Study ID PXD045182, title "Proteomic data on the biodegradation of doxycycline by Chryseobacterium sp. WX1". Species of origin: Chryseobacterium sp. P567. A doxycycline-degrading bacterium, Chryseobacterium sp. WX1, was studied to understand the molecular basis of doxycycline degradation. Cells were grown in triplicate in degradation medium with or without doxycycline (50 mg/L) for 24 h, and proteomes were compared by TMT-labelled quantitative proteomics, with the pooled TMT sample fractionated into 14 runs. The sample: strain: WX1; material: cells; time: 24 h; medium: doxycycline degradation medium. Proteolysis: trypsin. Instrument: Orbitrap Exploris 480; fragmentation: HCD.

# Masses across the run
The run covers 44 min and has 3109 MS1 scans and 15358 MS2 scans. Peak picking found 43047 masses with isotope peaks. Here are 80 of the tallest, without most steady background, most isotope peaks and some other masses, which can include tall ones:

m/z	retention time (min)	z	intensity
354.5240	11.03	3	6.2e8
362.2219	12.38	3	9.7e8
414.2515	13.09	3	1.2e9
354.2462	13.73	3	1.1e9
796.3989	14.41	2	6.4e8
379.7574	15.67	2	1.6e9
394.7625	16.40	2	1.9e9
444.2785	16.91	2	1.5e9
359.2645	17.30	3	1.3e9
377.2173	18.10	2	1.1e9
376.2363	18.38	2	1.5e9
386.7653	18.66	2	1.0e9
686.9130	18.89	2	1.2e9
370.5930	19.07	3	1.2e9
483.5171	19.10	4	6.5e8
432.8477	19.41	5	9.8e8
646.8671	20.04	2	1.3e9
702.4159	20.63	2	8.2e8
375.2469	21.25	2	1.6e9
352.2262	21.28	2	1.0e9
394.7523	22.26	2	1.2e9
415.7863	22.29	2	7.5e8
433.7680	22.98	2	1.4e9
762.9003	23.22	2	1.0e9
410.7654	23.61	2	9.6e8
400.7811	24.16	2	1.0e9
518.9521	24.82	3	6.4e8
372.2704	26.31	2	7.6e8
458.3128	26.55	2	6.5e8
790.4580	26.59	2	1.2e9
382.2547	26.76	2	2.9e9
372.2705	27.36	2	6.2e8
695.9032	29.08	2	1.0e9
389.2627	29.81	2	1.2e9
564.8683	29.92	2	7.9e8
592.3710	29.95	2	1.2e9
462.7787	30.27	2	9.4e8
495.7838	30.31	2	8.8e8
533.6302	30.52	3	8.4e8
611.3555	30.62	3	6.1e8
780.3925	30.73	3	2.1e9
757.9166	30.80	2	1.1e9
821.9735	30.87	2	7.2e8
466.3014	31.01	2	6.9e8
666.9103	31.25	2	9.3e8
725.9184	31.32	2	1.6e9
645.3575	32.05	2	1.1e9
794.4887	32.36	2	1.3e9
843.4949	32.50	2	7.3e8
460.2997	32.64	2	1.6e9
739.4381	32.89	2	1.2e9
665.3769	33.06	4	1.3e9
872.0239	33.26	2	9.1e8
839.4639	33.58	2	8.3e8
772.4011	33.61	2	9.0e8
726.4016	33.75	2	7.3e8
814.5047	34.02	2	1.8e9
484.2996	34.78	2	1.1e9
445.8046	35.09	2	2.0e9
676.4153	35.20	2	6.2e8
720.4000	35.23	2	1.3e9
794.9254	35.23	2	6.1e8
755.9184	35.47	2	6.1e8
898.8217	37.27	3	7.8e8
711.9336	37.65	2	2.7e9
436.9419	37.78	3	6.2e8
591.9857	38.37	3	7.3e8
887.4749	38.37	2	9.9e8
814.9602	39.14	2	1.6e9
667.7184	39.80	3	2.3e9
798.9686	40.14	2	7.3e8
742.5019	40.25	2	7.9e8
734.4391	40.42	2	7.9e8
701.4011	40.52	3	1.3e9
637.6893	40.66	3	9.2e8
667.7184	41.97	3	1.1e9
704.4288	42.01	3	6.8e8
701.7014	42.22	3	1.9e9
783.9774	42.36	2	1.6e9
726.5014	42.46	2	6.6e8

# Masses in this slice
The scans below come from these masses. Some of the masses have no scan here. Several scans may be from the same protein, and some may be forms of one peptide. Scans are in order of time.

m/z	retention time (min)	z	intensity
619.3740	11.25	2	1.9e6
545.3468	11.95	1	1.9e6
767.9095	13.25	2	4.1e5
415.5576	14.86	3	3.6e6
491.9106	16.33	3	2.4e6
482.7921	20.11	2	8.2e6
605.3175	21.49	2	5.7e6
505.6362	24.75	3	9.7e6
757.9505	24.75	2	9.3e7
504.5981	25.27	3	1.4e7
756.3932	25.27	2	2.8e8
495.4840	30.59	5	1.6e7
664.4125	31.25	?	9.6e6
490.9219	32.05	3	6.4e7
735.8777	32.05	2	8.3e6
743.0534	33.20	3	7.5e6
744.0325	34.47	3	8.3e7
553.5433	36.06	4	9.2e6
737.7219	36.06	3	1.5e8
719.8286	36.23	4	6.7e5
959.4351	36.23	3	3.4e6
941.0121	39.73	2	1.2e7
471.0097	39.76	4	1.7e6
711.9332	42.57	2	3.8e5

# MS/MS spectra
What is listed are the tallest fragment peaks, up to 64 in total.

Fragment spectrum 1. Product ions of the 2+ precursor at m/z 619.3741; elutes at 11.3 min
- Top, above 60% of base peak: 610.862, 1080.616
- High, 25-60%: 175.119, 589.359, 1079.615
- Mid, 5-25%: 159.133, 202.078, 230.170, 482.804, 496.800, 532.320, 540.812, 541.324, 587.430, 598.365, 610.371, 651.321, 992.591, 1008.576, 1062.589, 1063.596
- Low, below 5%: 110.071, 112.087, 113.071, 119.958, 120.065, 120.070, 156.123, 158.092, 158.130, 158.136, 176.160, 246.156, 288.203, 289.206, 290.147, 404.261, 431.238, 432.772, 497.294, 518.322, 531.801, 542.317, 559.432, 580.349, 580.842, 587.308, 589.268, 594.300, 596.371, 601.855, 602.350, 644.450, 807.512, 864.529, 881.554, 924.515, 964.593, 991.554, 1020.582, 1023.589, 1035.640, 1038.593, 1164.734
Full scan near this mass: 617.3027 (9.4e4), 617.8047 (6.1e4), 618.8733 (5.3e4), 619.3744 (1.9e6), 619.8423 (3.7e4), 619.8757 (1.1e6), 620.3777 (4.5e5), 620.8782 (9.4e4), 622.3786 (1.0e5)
Annotation:
- 610.862: p-17^2+
- 175.119: y1
- 230.170: intact tag
- 496.800: b5^2+
- 610.371: p-18^2+
- 992.591: b5
- 651.321: y6
- 587.430: b1
- 532.320: b6^2+
- 112.087: imm(R-17)
- 432.772: b4^2+
- 158.092: y1-17
- 559.432: a1
- 964.593: a5
- 431.238: y4
- 246.156: y2
- 864.529: b4
- 594.300: y5
- 807.512: b3
- 644.450: b2
ID: [TMT6plex]-K[TMT6plex]GYGQAR (more likely than not)
Protein: UvrABC system protein A (uvrA, A0A411DID4, Chryseobacterium indologenes), if the peptide is right

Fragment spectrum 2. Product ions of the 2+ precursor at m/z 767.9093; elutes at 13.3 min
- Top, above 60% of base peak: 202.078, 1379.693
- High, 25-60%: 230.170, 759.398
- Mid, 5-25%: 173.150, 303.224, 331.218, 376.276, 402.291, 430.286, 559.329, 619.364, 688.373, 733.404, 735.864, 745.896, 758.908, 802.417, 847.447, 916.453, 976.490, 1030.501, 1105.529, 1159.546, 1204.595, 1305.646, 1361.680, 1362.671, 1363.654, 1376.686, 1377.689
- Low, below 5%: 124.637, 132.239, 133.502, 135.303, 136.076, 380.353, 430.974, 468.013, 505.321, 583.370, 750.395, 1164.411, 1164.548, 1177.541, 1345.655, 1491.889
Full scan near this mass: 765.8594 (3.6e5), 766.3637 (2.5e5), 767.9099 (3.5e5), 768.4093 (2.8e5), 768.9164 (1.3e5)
Annotation:
- 230.170: intact tag
- 759.398: p-17^2+
- 331.218: b1
- 376.276: y1
- 758.908: p-18^2+
- 430.286: b2
- 1204.595: y8
- 688.373: b4
- 1105.529: y7
- 976.490: y6
- 559.329: b3
- 1030.501: b7
- 847.447: y5
- 402.291: a2
- 733.404: y4
- 802.417: b5
- 619.364: y3
- 1159.546: b8
- 303.224: a1
- 916.453: b6
- 505.321: y2
ID: [TMT6plex]-TVEENNNEK[TMT6plex] (almost certain)
Protein: Cysteine--tRNA ligase (cysS, A0AAD0YYJ4, Chryseobacterium indologenes)

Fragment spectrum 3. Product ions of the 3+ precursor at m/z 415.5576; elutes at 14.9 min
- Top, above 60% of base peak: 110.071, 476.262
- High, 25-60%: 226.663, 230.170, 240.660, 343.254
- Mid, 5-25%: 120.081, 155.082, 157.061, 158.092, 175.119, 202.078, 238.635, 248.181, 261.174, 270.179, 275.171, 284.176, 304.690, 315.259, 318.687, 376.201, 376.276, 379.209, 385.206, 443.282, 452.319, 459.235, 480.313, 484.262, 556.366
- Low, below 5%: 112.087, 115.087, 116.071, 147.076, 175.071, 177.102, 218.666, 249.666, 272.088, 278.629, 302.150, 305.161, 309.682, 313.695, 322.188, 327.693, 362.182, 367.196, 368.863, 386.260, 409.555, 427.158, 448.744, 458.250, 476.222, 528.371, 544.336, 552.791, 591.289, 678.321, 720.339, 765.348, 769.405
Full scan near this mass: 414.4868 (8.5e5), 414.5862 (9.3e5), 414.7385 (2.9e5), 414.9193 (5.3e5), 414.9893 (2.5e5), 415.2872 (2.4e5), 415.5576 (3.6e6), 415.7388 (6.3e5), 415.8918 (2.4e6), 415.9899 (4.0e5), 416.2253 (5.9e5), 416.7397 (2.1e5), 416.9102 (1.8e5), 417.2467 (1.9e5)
Annotation:
- 476.262: y4
- 110.071: imm(H)
- 343.254: b1
- 240.660: b2^2+
- 230.170: intact tag
- 480.313: b2
- 175.119: y1
- 315.259: a1
- 379.209: y3
- 238.635: y4^2+
- 459.235: y4-17
- 376.201: b5-18^2+
- 284.176: b3^2+
- 275.171: b3-18^2+
- 385.206: b5^2+
- 120.081: imm(F)
- 318.687: b4-18^2+
- 157.061: int(SS-18)
- 155.082: int(PG)
- 452.319: a2
- 158.092: y1-17
- 769.405: b5
- 362.182: y3-17
- 147.076: int(SS-28)
- 302.150: int(PGF)
- 112.087: imm(R-17)
- 765.348: y7
- 305.161: y2-17
- 322.188: y2
- 409.555: p-18^3+
- 678.321: y6
- 175.071: int(SS)
- 591.289: y5
- 427.158: int(HSSD)
- 327.693: b4^2+
- 458.250: y4-18
ID: [TMT6plex]-IHSSDPGFR (almost certain)
Protein: Uncharacterized protein (EG352_19655, A0A1Z3W8G5, Chryseobacterium indologenes)

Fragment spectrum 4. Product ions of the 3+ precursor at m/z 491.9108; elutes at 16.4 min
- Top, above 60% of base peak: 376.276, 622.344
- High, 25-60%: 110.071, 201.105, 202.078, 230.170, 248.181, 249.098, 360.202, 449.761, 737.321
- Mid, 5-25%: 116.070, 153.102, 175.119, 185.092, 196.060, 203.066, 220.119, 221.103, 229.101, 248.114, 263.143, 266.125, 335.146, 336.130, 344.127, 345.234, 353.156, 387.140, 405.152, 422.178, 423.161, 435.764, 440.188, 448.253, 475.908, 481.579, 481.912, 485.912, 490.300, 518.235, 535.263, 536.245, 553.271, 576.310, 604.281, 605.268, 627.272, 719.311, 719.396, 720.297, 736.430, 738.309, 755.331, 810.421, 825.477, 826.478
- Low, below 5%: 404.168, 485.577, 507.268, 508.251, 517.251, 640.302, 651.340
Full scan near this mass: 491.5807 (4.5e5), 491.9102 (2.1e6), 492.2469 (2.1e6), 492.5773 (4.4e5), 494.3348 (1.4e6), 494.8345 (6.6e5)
Annotation:
- 376.276: y1
- 622.344: y3
- 249.098: b2-17
- 230.170: intact tag
- 737.321: b7-18
- 360.202: y4^2+
- 201.105: int(PM-28)
- 110.071: imm(H)
- 248.114: b2-18
- 719.396: y4
- 738.309: b7-17
- 755.331: b7
- 266.125: b2
- 423.161: b4-17
- 336.130: b3-17
- 422.178: b4-18
- 440.188: b4
- 344.127: int(DPM)
- 535.263: b5-18
- 229.101: int(PM)
- 553.271: b5
- 485.912: p-18^3+
- 335.146: b3-18
- 536.245: b5-17
- 353.156: b3
- 203.066: int(SD)
- 640.302: b6
ID: QHSSLSDPMDK[TMT6plex] (almost certain)
Protein: Catalase-peroxidase (katG, A0A411DK29, Chryseobacterium indologenes)

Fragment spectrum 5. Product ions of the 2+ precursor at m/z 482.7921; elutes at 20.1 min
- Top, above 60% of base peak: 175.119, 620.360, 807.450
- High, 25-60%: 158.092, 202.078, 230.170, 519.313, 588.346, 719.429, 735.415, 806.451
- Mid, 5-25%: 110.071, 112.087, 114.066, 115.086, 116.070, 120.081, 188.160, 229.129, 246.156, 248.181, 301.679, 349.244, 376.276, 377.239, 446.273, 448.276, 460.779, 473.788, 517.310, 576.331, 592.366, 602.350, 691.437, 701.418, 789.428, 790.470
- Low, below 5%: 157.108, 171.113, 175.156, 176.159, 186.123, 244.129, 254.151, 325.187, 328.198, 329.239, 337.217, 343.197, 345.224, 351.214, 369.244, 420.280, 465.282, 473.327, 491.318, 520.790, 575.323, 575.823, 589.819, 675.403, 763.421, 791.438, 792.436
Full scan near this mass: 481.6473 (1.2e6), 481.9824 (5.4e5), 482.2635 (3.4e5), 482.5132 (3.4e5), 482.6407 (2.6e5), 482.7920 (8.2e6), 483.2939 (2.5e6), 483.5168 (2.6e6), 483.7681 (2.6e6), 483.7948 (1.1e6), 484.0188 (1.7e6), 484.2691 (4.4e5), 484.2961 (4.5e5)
Annotation:
- 175.119: y1
- 620.360: b4
- 230.170: intact tag
- 519.313: b3
- 719.429: b5
- 588.346: y6
- 158.092: y1-17
- 229.129: y2-17
- 602.350: b4-18
- 377.239: b1
- 701.418: b5-18
- 790.470: b6
- 448.276: b2
- 349.244: a1
- 112.087: imm(R-17)
- 517.310: y5
- 691.437: a5
- 592.366: a4
- 446.273: y4
- 120.081: imm(F)
- 246.156: y2
- 473.788: p-18^2+
- 328.198: y3-17
- 420.280: a2
- 491.318: a3
- 171.113: int(VA)
- 345.224: y3
- 157.108: y1-18
- 244.129: int(AAT)
- 343.197: int(AATV)
ID: [TMT6plex]-FAATVAR (highly likely)
Protein: Chromosomal replication initiator protein DnaA (dnaA, A0AAD0YRX9, Chryseobacterium indologenes)

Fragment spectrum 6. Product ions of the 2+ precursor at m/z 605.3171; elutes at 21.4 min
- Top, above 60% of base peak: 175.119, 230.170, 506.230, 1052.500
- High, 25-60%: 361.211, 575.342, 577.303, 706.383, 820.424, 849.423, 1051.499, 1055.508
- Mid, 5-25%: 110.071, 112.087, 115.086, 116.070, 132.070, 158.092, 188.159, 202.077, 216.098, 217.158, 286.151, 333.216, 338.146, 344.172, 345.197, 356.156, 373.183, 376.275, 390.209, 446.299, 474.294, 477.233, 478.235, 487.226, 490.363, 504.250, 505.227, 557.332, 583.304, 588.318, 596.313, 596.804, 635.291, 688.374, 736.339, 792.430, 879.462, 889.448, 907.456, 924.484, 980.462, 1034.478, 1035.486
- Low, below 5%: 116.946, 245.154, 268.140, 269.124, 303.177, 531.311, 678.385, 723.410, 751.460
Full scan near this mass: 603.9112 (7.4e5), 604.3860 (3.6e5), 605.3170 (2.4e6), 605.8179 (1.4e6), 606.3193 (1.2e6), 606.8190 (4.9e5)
Annotation:
- 175.119: y1
- 230.170: intact tag
- 575.342: b3
- 849.423: y7
- 361.211: b1
- 820.424: b5
- 706.383: b4
- 736.339: y6
- 474.294: b2
- 333.216: a1
- 907.456: b6
- 158.092: y1-17
- 596.313: p-18^2+
- 286.151: y2-17
- 596.804: p-17^2+
- 635.291: y5
- 112.087: imm(R-17)
- 557.332: b3-18
- 487.226: y4-17
- 889.448: b6-18
- 792.430: a5
- 879.462: a6
- 373.183: y3-17
- 390.209: y3
- 504.250: y4
- 688.374: b4-18
- 446.299: a2
- 216.098: int(SQ)
- 303.177: y2
- 678.385: a4
ID: [TMT6plex]-MLTMNSQR (almost certain)
Protein: Cysteine--tRNA ligase (cysS, A0AAD0YYJ4, Chryseobacterium indologenes)

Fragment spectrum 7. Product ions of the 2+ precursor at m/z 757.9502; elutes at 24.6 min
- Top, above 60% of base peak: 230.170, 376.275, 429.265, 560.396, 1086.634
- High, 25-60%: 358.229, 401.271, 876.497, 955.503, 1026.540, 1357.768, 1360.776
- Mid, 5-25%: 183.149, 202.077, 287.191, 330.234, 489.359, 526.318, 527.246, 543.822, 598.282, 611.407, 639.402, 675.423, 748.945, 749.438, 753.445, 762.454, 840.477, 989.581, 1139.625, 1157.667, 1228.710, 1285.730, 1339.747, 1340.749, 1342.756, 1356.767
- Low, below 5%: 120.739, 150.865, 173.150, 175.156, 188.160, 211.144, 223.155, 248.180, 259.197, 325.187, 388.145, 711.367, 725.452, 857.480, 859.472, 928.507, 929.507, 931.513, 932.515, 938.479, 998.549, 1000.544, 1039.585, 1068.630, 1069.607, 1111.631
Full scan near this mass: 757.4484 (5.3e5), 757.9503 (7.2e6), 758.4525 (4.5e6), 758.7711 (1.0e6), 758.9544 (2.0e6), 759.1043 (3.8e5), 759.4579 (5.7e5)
Annotation:
- 429.265: b3
- 1086.634: y8
- 560.396: y3
- 376.275: y1
- 230.170: intact tag
- 955.503: b8
- 358.229: b2
- 401.271: a3
- 876.497: y6
- 1026.540: b9
- 1139.625: b10
- 1157.667: y9
- 639.402: b5
- 330.234: a2
- 749.438: p-17^2+
- 489.359: y2
- 762.454: y5
- 287.191: b1
- 753.445: b6
- 748.945: p-18^2+
- 611.407: a5
- 675.423: y4
- 526.318: b4
- 989.581: y7
- 1228.710: y10
- 598.282: int(PINSDA)
- 527.246: int(PINSD)
- 840.477: b7
- 543.822: y8^2+
- 183.149: int(PI-28)
- 1111.631: a10
- 325.187: int(PIN)
- 259.197: a1
- 938.479: b8-17
- 859.472: y6-17
- 211.144: int(PI)
- 1068.630: y8-18
- 1069.607: y8-17
- 998.549: a9
- 725.452: a6
- 388.145: int(NSDA)
ID: [TMT6plex]-GAAPINSDAIK[TMT6plex] (almost certain)
Protein: 23S rRNA (Guanosine(2251)-2'-O)-methyltransferase RlmB (rlmB, A0A411DJB4, Chryseobacterium indologenes)

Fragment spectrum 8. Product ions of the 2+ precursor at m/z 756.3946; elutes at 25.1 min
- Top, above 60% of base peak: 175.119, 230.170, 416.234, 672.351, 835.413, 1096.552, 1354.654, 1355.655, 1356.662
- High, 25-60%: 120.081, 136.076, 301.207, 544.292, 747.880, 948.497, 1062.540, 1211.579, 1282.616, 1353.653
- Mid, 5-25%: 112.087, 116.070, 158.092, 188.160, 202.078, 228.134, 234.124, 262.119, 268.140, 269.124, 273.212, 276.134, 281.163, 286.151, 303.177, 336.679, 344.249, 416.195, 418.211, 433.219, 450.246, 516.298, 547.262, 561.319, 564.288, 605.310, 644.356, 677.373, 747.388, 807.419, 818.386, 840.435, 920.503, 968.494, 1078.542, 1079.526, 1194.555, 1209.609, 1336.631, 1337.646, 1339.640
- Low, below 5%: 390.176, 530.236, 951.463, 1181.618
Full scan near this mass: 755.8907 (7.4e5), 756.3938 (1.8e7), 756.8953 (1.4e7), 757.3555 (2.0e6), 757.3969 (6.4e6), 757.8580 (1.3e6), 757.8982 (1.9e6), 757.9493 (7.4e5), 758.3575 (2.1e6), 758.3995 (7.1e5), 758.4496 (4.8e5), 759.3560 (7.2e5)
Annotation:
- 416.234: b2
- 1096.552: y8
- 835.413: b5
- 672.351: b4
- 175.119: y1
- 230.170: intact tag
- 1062.540: b7
- 948.497: b6
- 136.076: imm(Y)
- 1211.579: y9
- 747.880: p-17^2+
- 544.292: b3
- 120.081: imm(F)
- 301.207: b1
- 273.212: a1
- 840.435: y6
- 807.419: a5
- 286.151: y2-17
- 1079.526: y8-17
- 968.494: y7
- 547.262: y4-17
- 564.288: y4
- 644.356: a4
- 677.373: y5
- 433.219: y3-17
- 1209.609: b8
- 450.246: y3
- 747.388: p-18^2+
- 920.503: a6
- 158.092: y1-17
- 276.134: int(FQ)
- 112.087: imm(R-17)
- 303.177: y2
- 234.124: int(NF-28)
- 516.298: a3
- 228.134: int(IN)
- 1194.555: y9-17
- 818.386: b5-17
- 262.119: int(NF)
- 1181.618: a8
- 390.176: int(NFQ)
- 951.463: y7-17
ID: [TMT6plex]-ADQQYINFQR (almost certain)
Protein: LemA family protein (EU348_13980, A0A411DPE2, Chryseobacterium indologenes)

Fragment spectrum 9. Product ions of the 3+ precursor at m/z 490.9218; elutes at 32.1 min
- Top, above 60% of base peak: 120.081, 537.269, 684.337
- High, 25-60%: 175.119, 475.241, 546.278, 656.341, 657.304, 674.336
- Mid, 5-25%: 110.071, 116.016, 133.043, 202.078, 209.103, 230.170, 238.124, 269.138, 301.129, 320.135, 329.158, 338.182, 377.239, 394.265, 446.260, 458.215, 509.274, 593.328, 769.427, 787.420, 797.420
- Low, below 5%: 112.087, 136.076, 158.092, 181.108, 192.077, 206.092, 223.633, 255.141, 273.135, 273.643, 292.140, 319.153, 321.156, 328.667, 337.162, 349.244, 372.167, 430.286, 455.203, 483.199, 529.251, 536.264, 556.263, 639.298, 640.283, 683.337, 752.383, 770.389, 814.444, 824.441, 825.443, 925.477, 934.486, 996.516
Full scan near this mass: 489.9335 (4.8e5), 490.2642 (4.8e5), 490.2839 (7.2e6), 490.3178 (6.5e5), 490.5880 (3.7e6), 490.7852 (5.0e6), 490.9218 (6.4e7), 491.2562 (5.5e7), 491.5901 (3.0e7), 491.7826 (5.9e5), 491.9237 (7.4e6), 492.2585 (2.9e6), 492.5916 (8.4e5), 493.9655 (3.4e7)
Annotation:
- 537.269: b2
- 120.081: imm(F)
- 684.337: b3
- 546.278: y4
- 674.336: y5
- 656.341: a3
- 657.304: y5-17
- 475.241: y3
- 175.119: y1
- 110.071: imm(H)
- 377.239: b1
- 338.182: y2
- 797.420: b4
- 509.274: a2
- 238.124: y3^2+
- 209.103: int(AH)
- 787.420: y6
- 230.170: intact tag
- 458.215: y3-17
- 133.043: imm(C(cam))
- 769.427: a4
- 329.158: y5-17^2+
- 301.129: int(HY)
- 925.477: b5
- 529.251: y4-17
- 337.162: int(QAH)
- 273.643: y4^2+
- 321.156: y2-17
- 181.108: int(AH-28)
- 349.244: a1
- 372.167: int(AHY)
- 273.135: int(HY-28)
- 770.389: y6-17
- 158.092: y1-17
- 136.076: imm(Y)
- 996.516: b6
- 112.087: imm(R-17)
- 934.486: y7
ID: [TMT6plex]-FC[Carbamidomethyl]FLQAHYR (almost certain)
Protein: Cysteine--tRNA ligase (cysS, A0AAD0YYJ4, Chryseobacterium indologenes)

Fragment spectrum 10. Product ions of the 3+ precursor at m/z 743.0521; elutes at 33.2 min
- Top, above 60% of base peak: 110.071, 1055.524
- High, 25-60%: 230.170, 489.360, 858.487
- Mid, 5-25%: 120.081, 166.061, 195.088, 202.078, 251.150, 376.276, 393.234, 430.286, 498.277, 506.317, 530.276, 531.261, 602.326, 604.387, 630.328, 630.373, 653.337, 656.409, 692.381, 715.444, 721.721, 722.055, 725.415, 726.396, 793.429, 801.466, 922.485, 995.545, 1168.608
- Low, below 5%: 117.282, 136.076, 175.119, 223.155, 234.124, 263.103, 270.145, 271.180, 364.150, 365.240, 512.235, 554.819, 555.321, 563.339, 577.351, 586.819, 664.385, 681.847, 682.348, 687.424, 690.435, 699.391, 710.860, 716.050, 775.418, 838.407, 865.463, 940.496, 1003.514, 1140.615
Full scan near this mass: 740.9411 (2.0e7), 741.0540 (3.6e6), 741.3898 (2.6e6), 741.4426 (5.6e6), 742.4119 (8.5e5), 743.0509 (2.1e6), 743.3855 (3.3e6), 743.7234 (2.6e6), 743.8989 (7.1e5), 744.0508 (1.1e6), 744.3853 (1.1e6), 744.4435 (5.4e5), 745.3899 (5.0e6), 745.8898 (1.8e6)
Annotation:
- 110.071: imm(H)
- 1055.524: b7
- 858.487: y7-64
- 230.170: intact tag
- 489.360: y2
- 498.277: y8-64^2+
- 1168.608: b8
- 376.276: y1
- 692.381: b4
- 922.485: y7
- 801.466: y6-64
- 120.081: imm(F)
- 793.429: b5
- 393.234: b1
- 530.276: y8^2+
- 506.317: b2
- 195.088: int(HG)
- 995.545: y8-64
- 604.387: y3
- 251.150: int(IH)
- 721.721: p-64^3+
- 653.337: b9^2+
- 563.339: b3
- 365.240: a1
- 775.418: b5-18
- 263.103: int(FD)
- 865.463: y6
- 364.150: int(TFD)
- 136.076: imm(Y)
- 1140.615: a8
- 940.496: b6
- 682.348: b10^2+ isotope
- 681.847: b10^2+
- 687.424: y4-64
- 555.321: y9-64^2+ isotope
- 586.819: y9^2+
- 554.819: y9-64^2+
- 223.155: int(IH-28)
- 664.385: a4
ID: [TMT6plex]-YLGETFDIHGGGM[Oxidation]DLK[TMT6plex] (almost certain)
Protein: Cysteine--tRNA ligase (cysS, A0AAD0YYJ4, Chryseobacterium indologenes)

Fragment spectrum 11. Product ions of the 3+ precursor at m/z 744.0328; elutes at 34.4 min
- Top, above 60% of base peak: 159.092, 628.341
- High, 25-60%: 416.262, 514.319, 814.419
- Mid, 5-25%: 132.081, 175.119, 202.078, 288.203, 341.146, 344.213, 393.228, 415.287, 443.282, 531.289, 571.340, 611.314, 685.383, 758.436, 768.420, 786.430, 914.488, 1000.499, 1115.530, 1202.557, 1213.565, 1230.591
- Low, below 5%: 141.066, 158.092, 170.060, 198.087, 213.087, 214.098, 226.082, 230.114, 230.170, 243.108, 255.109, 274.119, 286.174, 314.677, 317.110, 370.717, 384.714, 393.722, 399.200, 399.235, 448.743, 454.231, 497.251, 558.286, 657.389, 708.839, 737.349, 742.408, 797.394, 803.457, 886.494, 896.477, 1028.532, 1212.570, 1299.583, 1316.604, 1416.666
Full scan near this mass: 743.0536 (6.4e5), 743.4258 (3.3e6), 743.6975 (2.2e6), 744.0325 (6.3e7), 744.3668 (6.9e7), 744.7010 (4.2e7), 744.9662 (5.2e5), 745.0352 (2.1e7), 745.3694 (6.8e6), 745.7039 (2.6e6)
Annotation:
- 628.341: y5
- 159.092: imm(W)
- 814.419: y6
- 416.262: y3
- 514.319: b3
- 685.383: b6
- 1230.591: b11
- 786.430: b7
- 1000.499: y7
- 443.282: b2
- 175.119: y1
- 914.488: b8
- 571.340: b4
- 344.213: b1
- 1115.530: y8
- 611.314: y5-17
- 341.146: int(PDQ)
- 531.289: y4
- 768.420: b7-18
- 758.436: a7
- 1213.565: b11-17
- 1202.557: y9
- 288.203: y2
- 415.287: a2
- 1316.604: y10
- 230.170: intact tag
- 158.092: y1-17
- 1028.532: b9
- 314.677: y5^2+
- 230.114: int(TQ)
- 797.394: y6-17
- 454.231: int(PDQL)
- 886.494: a8
- 213.087: int(PD)
- 399.235: y3-17
- 657.389: a6
- 1416.666: b12
- 317.110: int(NSD)
- 243.108: int(QN)
- 896.477: b8-18
- 399.200: y6-17^2+
- 1212.570: b11-18
- 1299.583: y10-17
ID: [TMT6plex]-NVAGGGTQNSDWWPDQLR (almost certain)
Protein: Catalase-peroxidase (katG, A0A411DK29, Chryseobacterium indologenes)

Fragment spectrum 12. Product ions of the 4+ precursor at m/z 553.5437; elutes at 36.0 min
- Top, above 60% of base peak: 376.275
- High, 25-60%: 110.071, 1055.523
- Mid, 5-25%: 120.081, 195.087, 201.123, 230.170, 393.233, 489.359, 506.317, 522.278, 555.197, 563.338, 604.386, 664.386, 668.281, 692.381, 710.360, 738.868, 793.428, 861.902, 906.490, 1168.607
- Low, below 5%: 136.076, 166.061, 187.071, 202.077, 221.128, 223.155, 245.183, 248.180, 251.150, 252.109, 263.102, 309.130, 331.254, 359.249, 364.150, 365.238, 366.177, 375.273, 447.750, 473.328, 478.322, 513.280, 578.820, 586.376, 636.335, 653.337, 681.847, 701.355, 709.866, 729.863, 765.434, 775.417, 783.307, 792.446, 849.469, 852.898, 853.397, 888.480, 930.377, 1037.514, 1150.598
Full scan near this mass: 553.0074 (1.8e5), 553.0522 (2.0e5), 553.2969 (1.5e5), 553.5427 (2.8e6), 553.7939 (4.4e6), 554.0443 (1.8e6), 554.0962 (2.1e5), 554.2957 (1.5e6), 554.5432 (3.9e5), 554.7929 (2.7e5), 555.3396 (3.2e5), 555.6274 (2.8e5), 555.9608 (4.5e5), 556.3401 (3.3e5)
Compared with scan 10, the neutral mass is about 15.99 Da lighter. Shared peaks include scan 10's b5, b7, b8, b9^2+, b10^2+, y1, y2 and y3. Moved by the same mass, divided by the ion's charge: scan 10's y6 to 849.469, y7 to 906.490, y8^2+ to 522.278, y9^2+ to 578.820.
Annotation:
- 376.275: y1
- 110.071: imm(H)
- 1055.523: b7
- 692.381: b4
- 489.359: y2
- 120.081: imm(F)
- 563.338: b3
- 230.170: intact tag
- 393.233: b1
- 604.386: y3
- 506.317: b2
- 1168.607: b8
- 738.868: b12^2+
- 906.490: y7
- 793.428: b5
- 522.278: y8^2+
- 861.902: b14^2+
- 664.386: a4
- 710.360: b11^2+
- 195.087: int(HG)
- 653.337: b9^2+
- 309.130: int(HGGG)
- 681.847: b10^2+
- 251.150: int(IH)
- 365.238: a1
- 775.417: b5-18
- 1037.514: b7-18
- 245.183: y2^2+
- 729.863: b12-18^2+
- 366.177: int(DIH)
- 364.150: int(TFD)
- 888.480: y7-18
- 187.071: int(GE)
- 849.469: y6
- 1150.598: b8-18
- 586.376: y3-18
- 359.249: y1-17
- 853.397: b14-18^2+ isotope
- 136.076: imm(Y)
- 636.335: y10^2+
- 478.322: a2
- 709.866: y11^2+
- 263.102: int(FD)
- 701.355: b11-18^2+
- 765.434: a5
- 252.109: int(HGG)
- 852.898: b14-18^2+
- 792.446: y5
- 223.155: int(IH-28)
- 578.820: y9^2+
ID: [TMT6plex]-YLGETFDIHGGGMDLK[TMT6plex] (almost certain)
Protein: Cysteine--tRNA ligase (cysS, A0AAD0YYJ4, Chryseobacterium indologenes)

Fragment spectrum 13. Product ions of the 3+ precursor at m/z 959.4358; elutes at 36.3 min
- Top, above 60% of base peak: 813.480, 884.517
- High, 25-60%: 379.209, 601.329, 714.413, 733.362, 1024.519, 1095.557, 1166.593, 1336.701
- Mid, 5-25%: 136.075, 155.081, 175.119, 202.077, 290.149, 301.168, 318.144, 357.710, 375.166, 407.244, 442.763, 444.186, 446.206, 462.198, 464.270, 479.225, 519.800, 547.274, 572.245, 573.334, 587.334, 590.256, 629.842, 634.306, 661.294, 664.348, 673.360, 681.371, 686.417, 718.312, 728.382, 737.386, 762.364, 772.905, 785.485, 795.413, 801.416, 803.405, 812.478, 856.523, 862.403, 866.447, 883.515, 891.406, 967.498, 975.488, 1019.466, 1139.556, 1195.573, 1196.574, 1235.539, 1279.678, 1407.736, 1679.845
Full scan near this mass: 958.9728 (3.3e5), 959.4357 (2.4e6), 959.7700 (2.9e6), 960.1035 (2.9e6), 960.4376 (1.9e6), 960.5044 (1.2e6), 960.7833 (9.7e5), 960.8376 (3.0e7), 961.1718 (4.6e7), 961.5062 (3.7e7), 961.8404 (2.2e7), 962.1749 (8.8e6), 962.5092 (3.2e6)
Annotation:
- 733.362: y7
- 379.209: y3
- 762.364: b5
- 175.119: y1
- 891.406: b6
- 1196.574: y11 isotope
- 136.075: imm(Y)
- 1195.573: y11
- 975.488: y9
- 1235.539: b9
- 862.403: y8
- 634.306: b4
- 1019.466: b7
- 547.274: b3
ID: [TMT6plex]-MDASQEQTDVESMGYLEPAADGFR (almost certain)
Protein: Catalase-peroxidase (katG, A0A411DK29, Chryseobacterium indologenes)

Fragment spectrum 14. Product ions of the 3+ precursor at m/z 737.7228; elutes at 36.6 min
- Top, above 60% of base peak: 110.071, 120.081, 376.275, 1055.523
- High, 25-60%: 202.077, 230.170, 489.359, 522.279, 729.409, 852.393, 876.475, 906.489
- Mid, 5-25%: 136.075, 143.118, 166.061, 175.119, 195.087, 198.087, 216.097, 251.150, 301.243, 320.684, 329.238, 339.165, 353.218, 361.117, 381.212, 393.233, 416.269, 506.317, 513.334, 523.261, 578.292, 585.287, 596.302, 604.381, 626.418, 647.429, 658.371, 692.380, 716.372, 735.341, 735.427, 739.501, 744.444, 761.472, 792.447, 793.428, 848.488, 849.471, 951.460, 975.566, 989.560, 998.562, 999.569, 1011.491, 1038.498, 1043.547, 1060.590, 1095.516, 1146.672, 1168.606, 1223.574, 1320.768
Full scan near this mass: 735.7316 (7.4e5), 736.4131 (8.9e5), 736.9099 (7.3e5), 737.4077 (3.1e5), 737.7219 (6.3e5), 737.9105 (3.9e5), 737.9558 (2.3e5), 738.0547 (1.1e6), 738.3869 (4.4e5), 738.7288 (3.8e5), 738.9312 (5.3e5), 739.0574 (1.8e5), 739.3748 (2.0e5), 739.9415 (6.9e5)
Same neutral mass as scan 12, in a different charge state. Recurring here: that scan's b8, y1, y2, y3, y5, y6, y7 and y8^2+.
Annotation:
- 110.071: imm(H)
- 1055.523: b7
- 376.275: y1
- 120.081: imm(F)
- 906.489: y7
- 230.170: intact tag
- 489.359: y2
- 522.279: y8^2+
- 136.075: imm(Y)
- 692.380: b4
- 1168.606: b8
- 849.471: y6
- 793.428: b5
- 393.233: b1
- 1043.547: y8
- 195.087: int(HG)
- 506.317: b2
- 735.427: y4
- 604.381: y3
- 361.117: int(GGMD)
- 792.447: y5
- 251.150: int(IH)
ID: [TMT6plex]-YLGETFDIHGGGMDLK[TMT6plex] (almost certain)
Protein: Cysteine--tRNA ligase (cysS, A0AAD0YYJ4, Chryseobacterium indologenes)

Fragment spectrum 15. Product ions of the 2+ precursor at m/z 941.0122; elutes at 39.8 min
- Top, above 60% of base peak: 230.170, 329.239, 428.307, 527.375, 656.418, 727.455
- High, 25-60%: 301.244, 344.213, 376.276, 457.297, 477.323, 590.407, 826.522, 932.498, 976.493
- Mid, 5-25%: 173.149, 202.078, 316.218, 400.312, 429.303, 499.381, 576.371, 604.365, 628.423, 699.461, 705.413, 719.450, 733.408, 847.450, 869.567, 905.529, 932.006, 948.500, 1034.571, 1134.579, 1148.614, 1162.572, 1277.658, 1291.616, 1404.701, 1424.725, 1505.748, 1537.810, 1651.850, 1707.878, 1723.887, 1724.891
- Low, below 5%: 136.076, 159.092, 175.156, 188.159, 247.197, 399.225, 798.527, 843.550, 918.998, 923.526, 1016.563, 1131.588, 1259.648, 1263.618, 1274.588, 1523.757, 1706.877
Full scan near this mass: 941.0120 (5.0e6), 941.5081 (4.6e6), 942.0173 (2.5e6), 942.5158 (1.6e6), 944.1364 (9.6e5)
Annotation:
- 230.170: intact tag
- 344.213: b1
- 932.498: p-17^2+
- 457.297: b2
- 376.276: y1
- 976.493: b6
- 590.407: y3
- 477.323: y2
- 733.408: b4
- 905.529: y5
- 1291.616: b8
- 604.365: b3
- 429.303: a2
- 1424.725: y9
- 847.450: b5
- 719.450: y4
- 1148.614: y7
- 1162.572: b7
- 1277.658: y8
- 932.006: p-18^2+
- 1404.701: b9
- 948.500: a6
- 1034.571: y6
- 316.218: a1
- 1537.810: y10
- 705.413: a4
- 1505.748: b10
- 576.371: a3
- 1134.579: a7
- 159.092: imm(W)
- 1016.563: y6-18
- 1263.618: a8
- 1259.648: y8-18
- 1274.588: b8-17
- 1131.588: y7-17
ID: [TMT6plex]-NLFENEWELTK[TMT6plex] (almost certain)
Protein: Catalase-peroxidase (katG, A0A411DK29, Chryseobacterium indologenes)

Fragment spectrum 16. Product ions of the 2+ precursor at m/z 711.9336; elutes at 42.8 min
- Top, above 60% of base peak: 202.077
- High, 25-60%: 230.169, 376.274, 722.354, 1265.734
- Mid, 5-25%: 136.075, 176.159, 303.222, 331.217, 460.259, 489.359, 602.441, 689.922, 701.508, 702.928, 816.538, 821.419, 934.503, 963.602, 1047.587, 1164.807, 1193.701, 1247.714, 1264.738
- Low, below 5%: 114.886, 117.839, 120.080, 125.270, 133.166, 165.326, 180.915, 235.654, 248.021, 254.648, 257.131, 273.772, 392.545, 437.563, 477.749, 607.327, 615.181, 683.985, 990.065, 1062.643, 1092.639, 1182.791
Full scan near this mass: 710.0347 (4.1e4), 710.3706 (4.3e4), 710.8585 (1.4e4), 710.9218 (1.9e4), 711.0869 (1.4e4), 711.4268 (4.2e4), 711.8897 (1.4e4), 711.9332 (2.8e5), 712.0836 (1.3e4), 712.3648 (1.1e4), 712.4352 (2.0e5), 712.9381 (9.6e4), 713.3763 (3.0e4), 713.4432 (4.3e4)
Annotation:
- 722.354: b4
- 230.169: intact tag
- 376.274: y1
- 821.419: b5
- 489.359: y2
- 701.508: y4
- 934.503: b6
- 460.259: b2
- 602.441: y3
- 1047.587: b7
- 331.217: b1
- 702.928: p-18^2+
- 963.602: y6
- 816.538: y5
- 303.222: a1
- 1092.639: y7
- 607.327: b3
- 120.080: imm(F)
ID: [TMT6plex]-TEFDVILK[TMT6plex] (almost certain)
Protein: Large ribosomal subunit protein bL12 (rplL, A0A1Z3W4W9, Chryseobacterium indologenes)

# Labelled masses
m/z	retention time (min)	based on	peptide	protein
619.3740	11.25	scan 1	[TMT6plex]-K[TMT6plex]GYGQAR (uncertain)	uvrA, if the peptide is right
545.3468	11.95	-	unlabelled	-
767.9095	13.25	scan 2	[TMT6plex]-TVEENNNEK[TMT6plex]	cysS
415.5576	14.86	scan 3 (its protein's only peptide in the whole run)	[TMT6plex]-IHSSDPGFR	Uncharacterized protein (A0A1Z3W8G5) (rests on one peptide)
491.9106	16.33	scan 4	QHSSLSDPMDK[TMT6plex]	katG
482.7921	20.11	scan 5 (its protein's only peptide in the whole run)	[TMT6plex]-FAATVAR	dnaA (rests on one peptide)
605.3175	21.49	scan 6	[TMT6plex]-MLTMNSQR	cysS
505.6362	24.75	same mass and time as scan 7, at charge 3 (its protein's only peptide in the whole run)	[TMT6plex]-GAAPINSDAIK[TMT6plex]	rlmB (rests on one peptide)
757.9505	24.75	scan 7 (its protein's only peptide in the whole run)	[TMT6plex]-GAAPINSDAIK[TMT6plex]	rlmB (rests on one peptide)
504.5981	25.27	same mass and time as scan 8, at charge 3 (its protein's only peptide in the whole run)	[TMT6plex]-ADQQYINFQR	LemA family protein (A0A411DPE2) (rests on one peptide)
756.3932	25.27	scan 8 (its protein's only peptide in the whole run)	[TMT6plex]-ADQQYINFQR	LemA family protein (A0A411DPE2) (rests on one peptide)
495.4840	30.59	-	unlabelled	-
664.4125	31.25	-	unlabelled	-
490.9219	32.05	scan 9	[TMT6plex]-FC[Carbamidomethyl]FLQAHYR	cysS
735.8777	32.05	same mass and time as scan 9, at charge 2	[TMT6plex]-FC[Carbamidomethyl]FLQAHYR	cysS
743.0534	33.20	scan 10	[TMT6plex]-YLGETFDIHGGGM[Oxidation]DLK[TMT6plex]	cysS
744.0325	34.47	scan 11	[TMT6plex]-NVAGGGTQNSDWWPDQLR	katG
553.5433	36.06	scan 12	[TMT6plex]-YLGETFDIHGGGMDLK[TMT6plex]	cysS
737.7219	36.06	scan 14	[TMT6plex]-YLGETFDIHGGGMDLK[TMT6plex]	cysS
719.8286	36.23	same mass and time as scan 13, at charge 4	[TMT6plex]-MDASQEQTDVESMGYLEPAADGFR	katG
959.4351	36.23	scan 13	[TMT6plex]-MDASQEQTDVESMGYLEPAADGFR	katG
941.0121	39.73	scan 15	[TMT6plex]-NLFENEWELTK[TMT6plex]	katG
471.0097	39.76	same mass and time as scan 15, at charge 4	[TMT6plex]-NLFENEWELTK[TMT6plex]	katG
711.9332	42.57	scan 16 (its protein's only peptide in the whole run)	[TMT6plex]-TEFDVILK[TMT6plex]	rplL (rests on one peptide)

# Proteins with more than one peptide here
- Scans 2, 6, 9, 10, 12 and 14: 4 peptides of Cysteine--tRNA ligase (cysS, A0AAD0YYJ4, Chryseobacterium indologenes). These scans cover residues 232-247, 275-282, 315-323 and 430-438 of its 488 residues.
- Scans 4, 11, 13 and 15: 4 peptides of Catalase-peroxidase (katG, A0A411DK29, Chryseobacterium indologenes). These scans cover residues 21-38, 44-54, 355-365 and 590-613 of its 759 residues.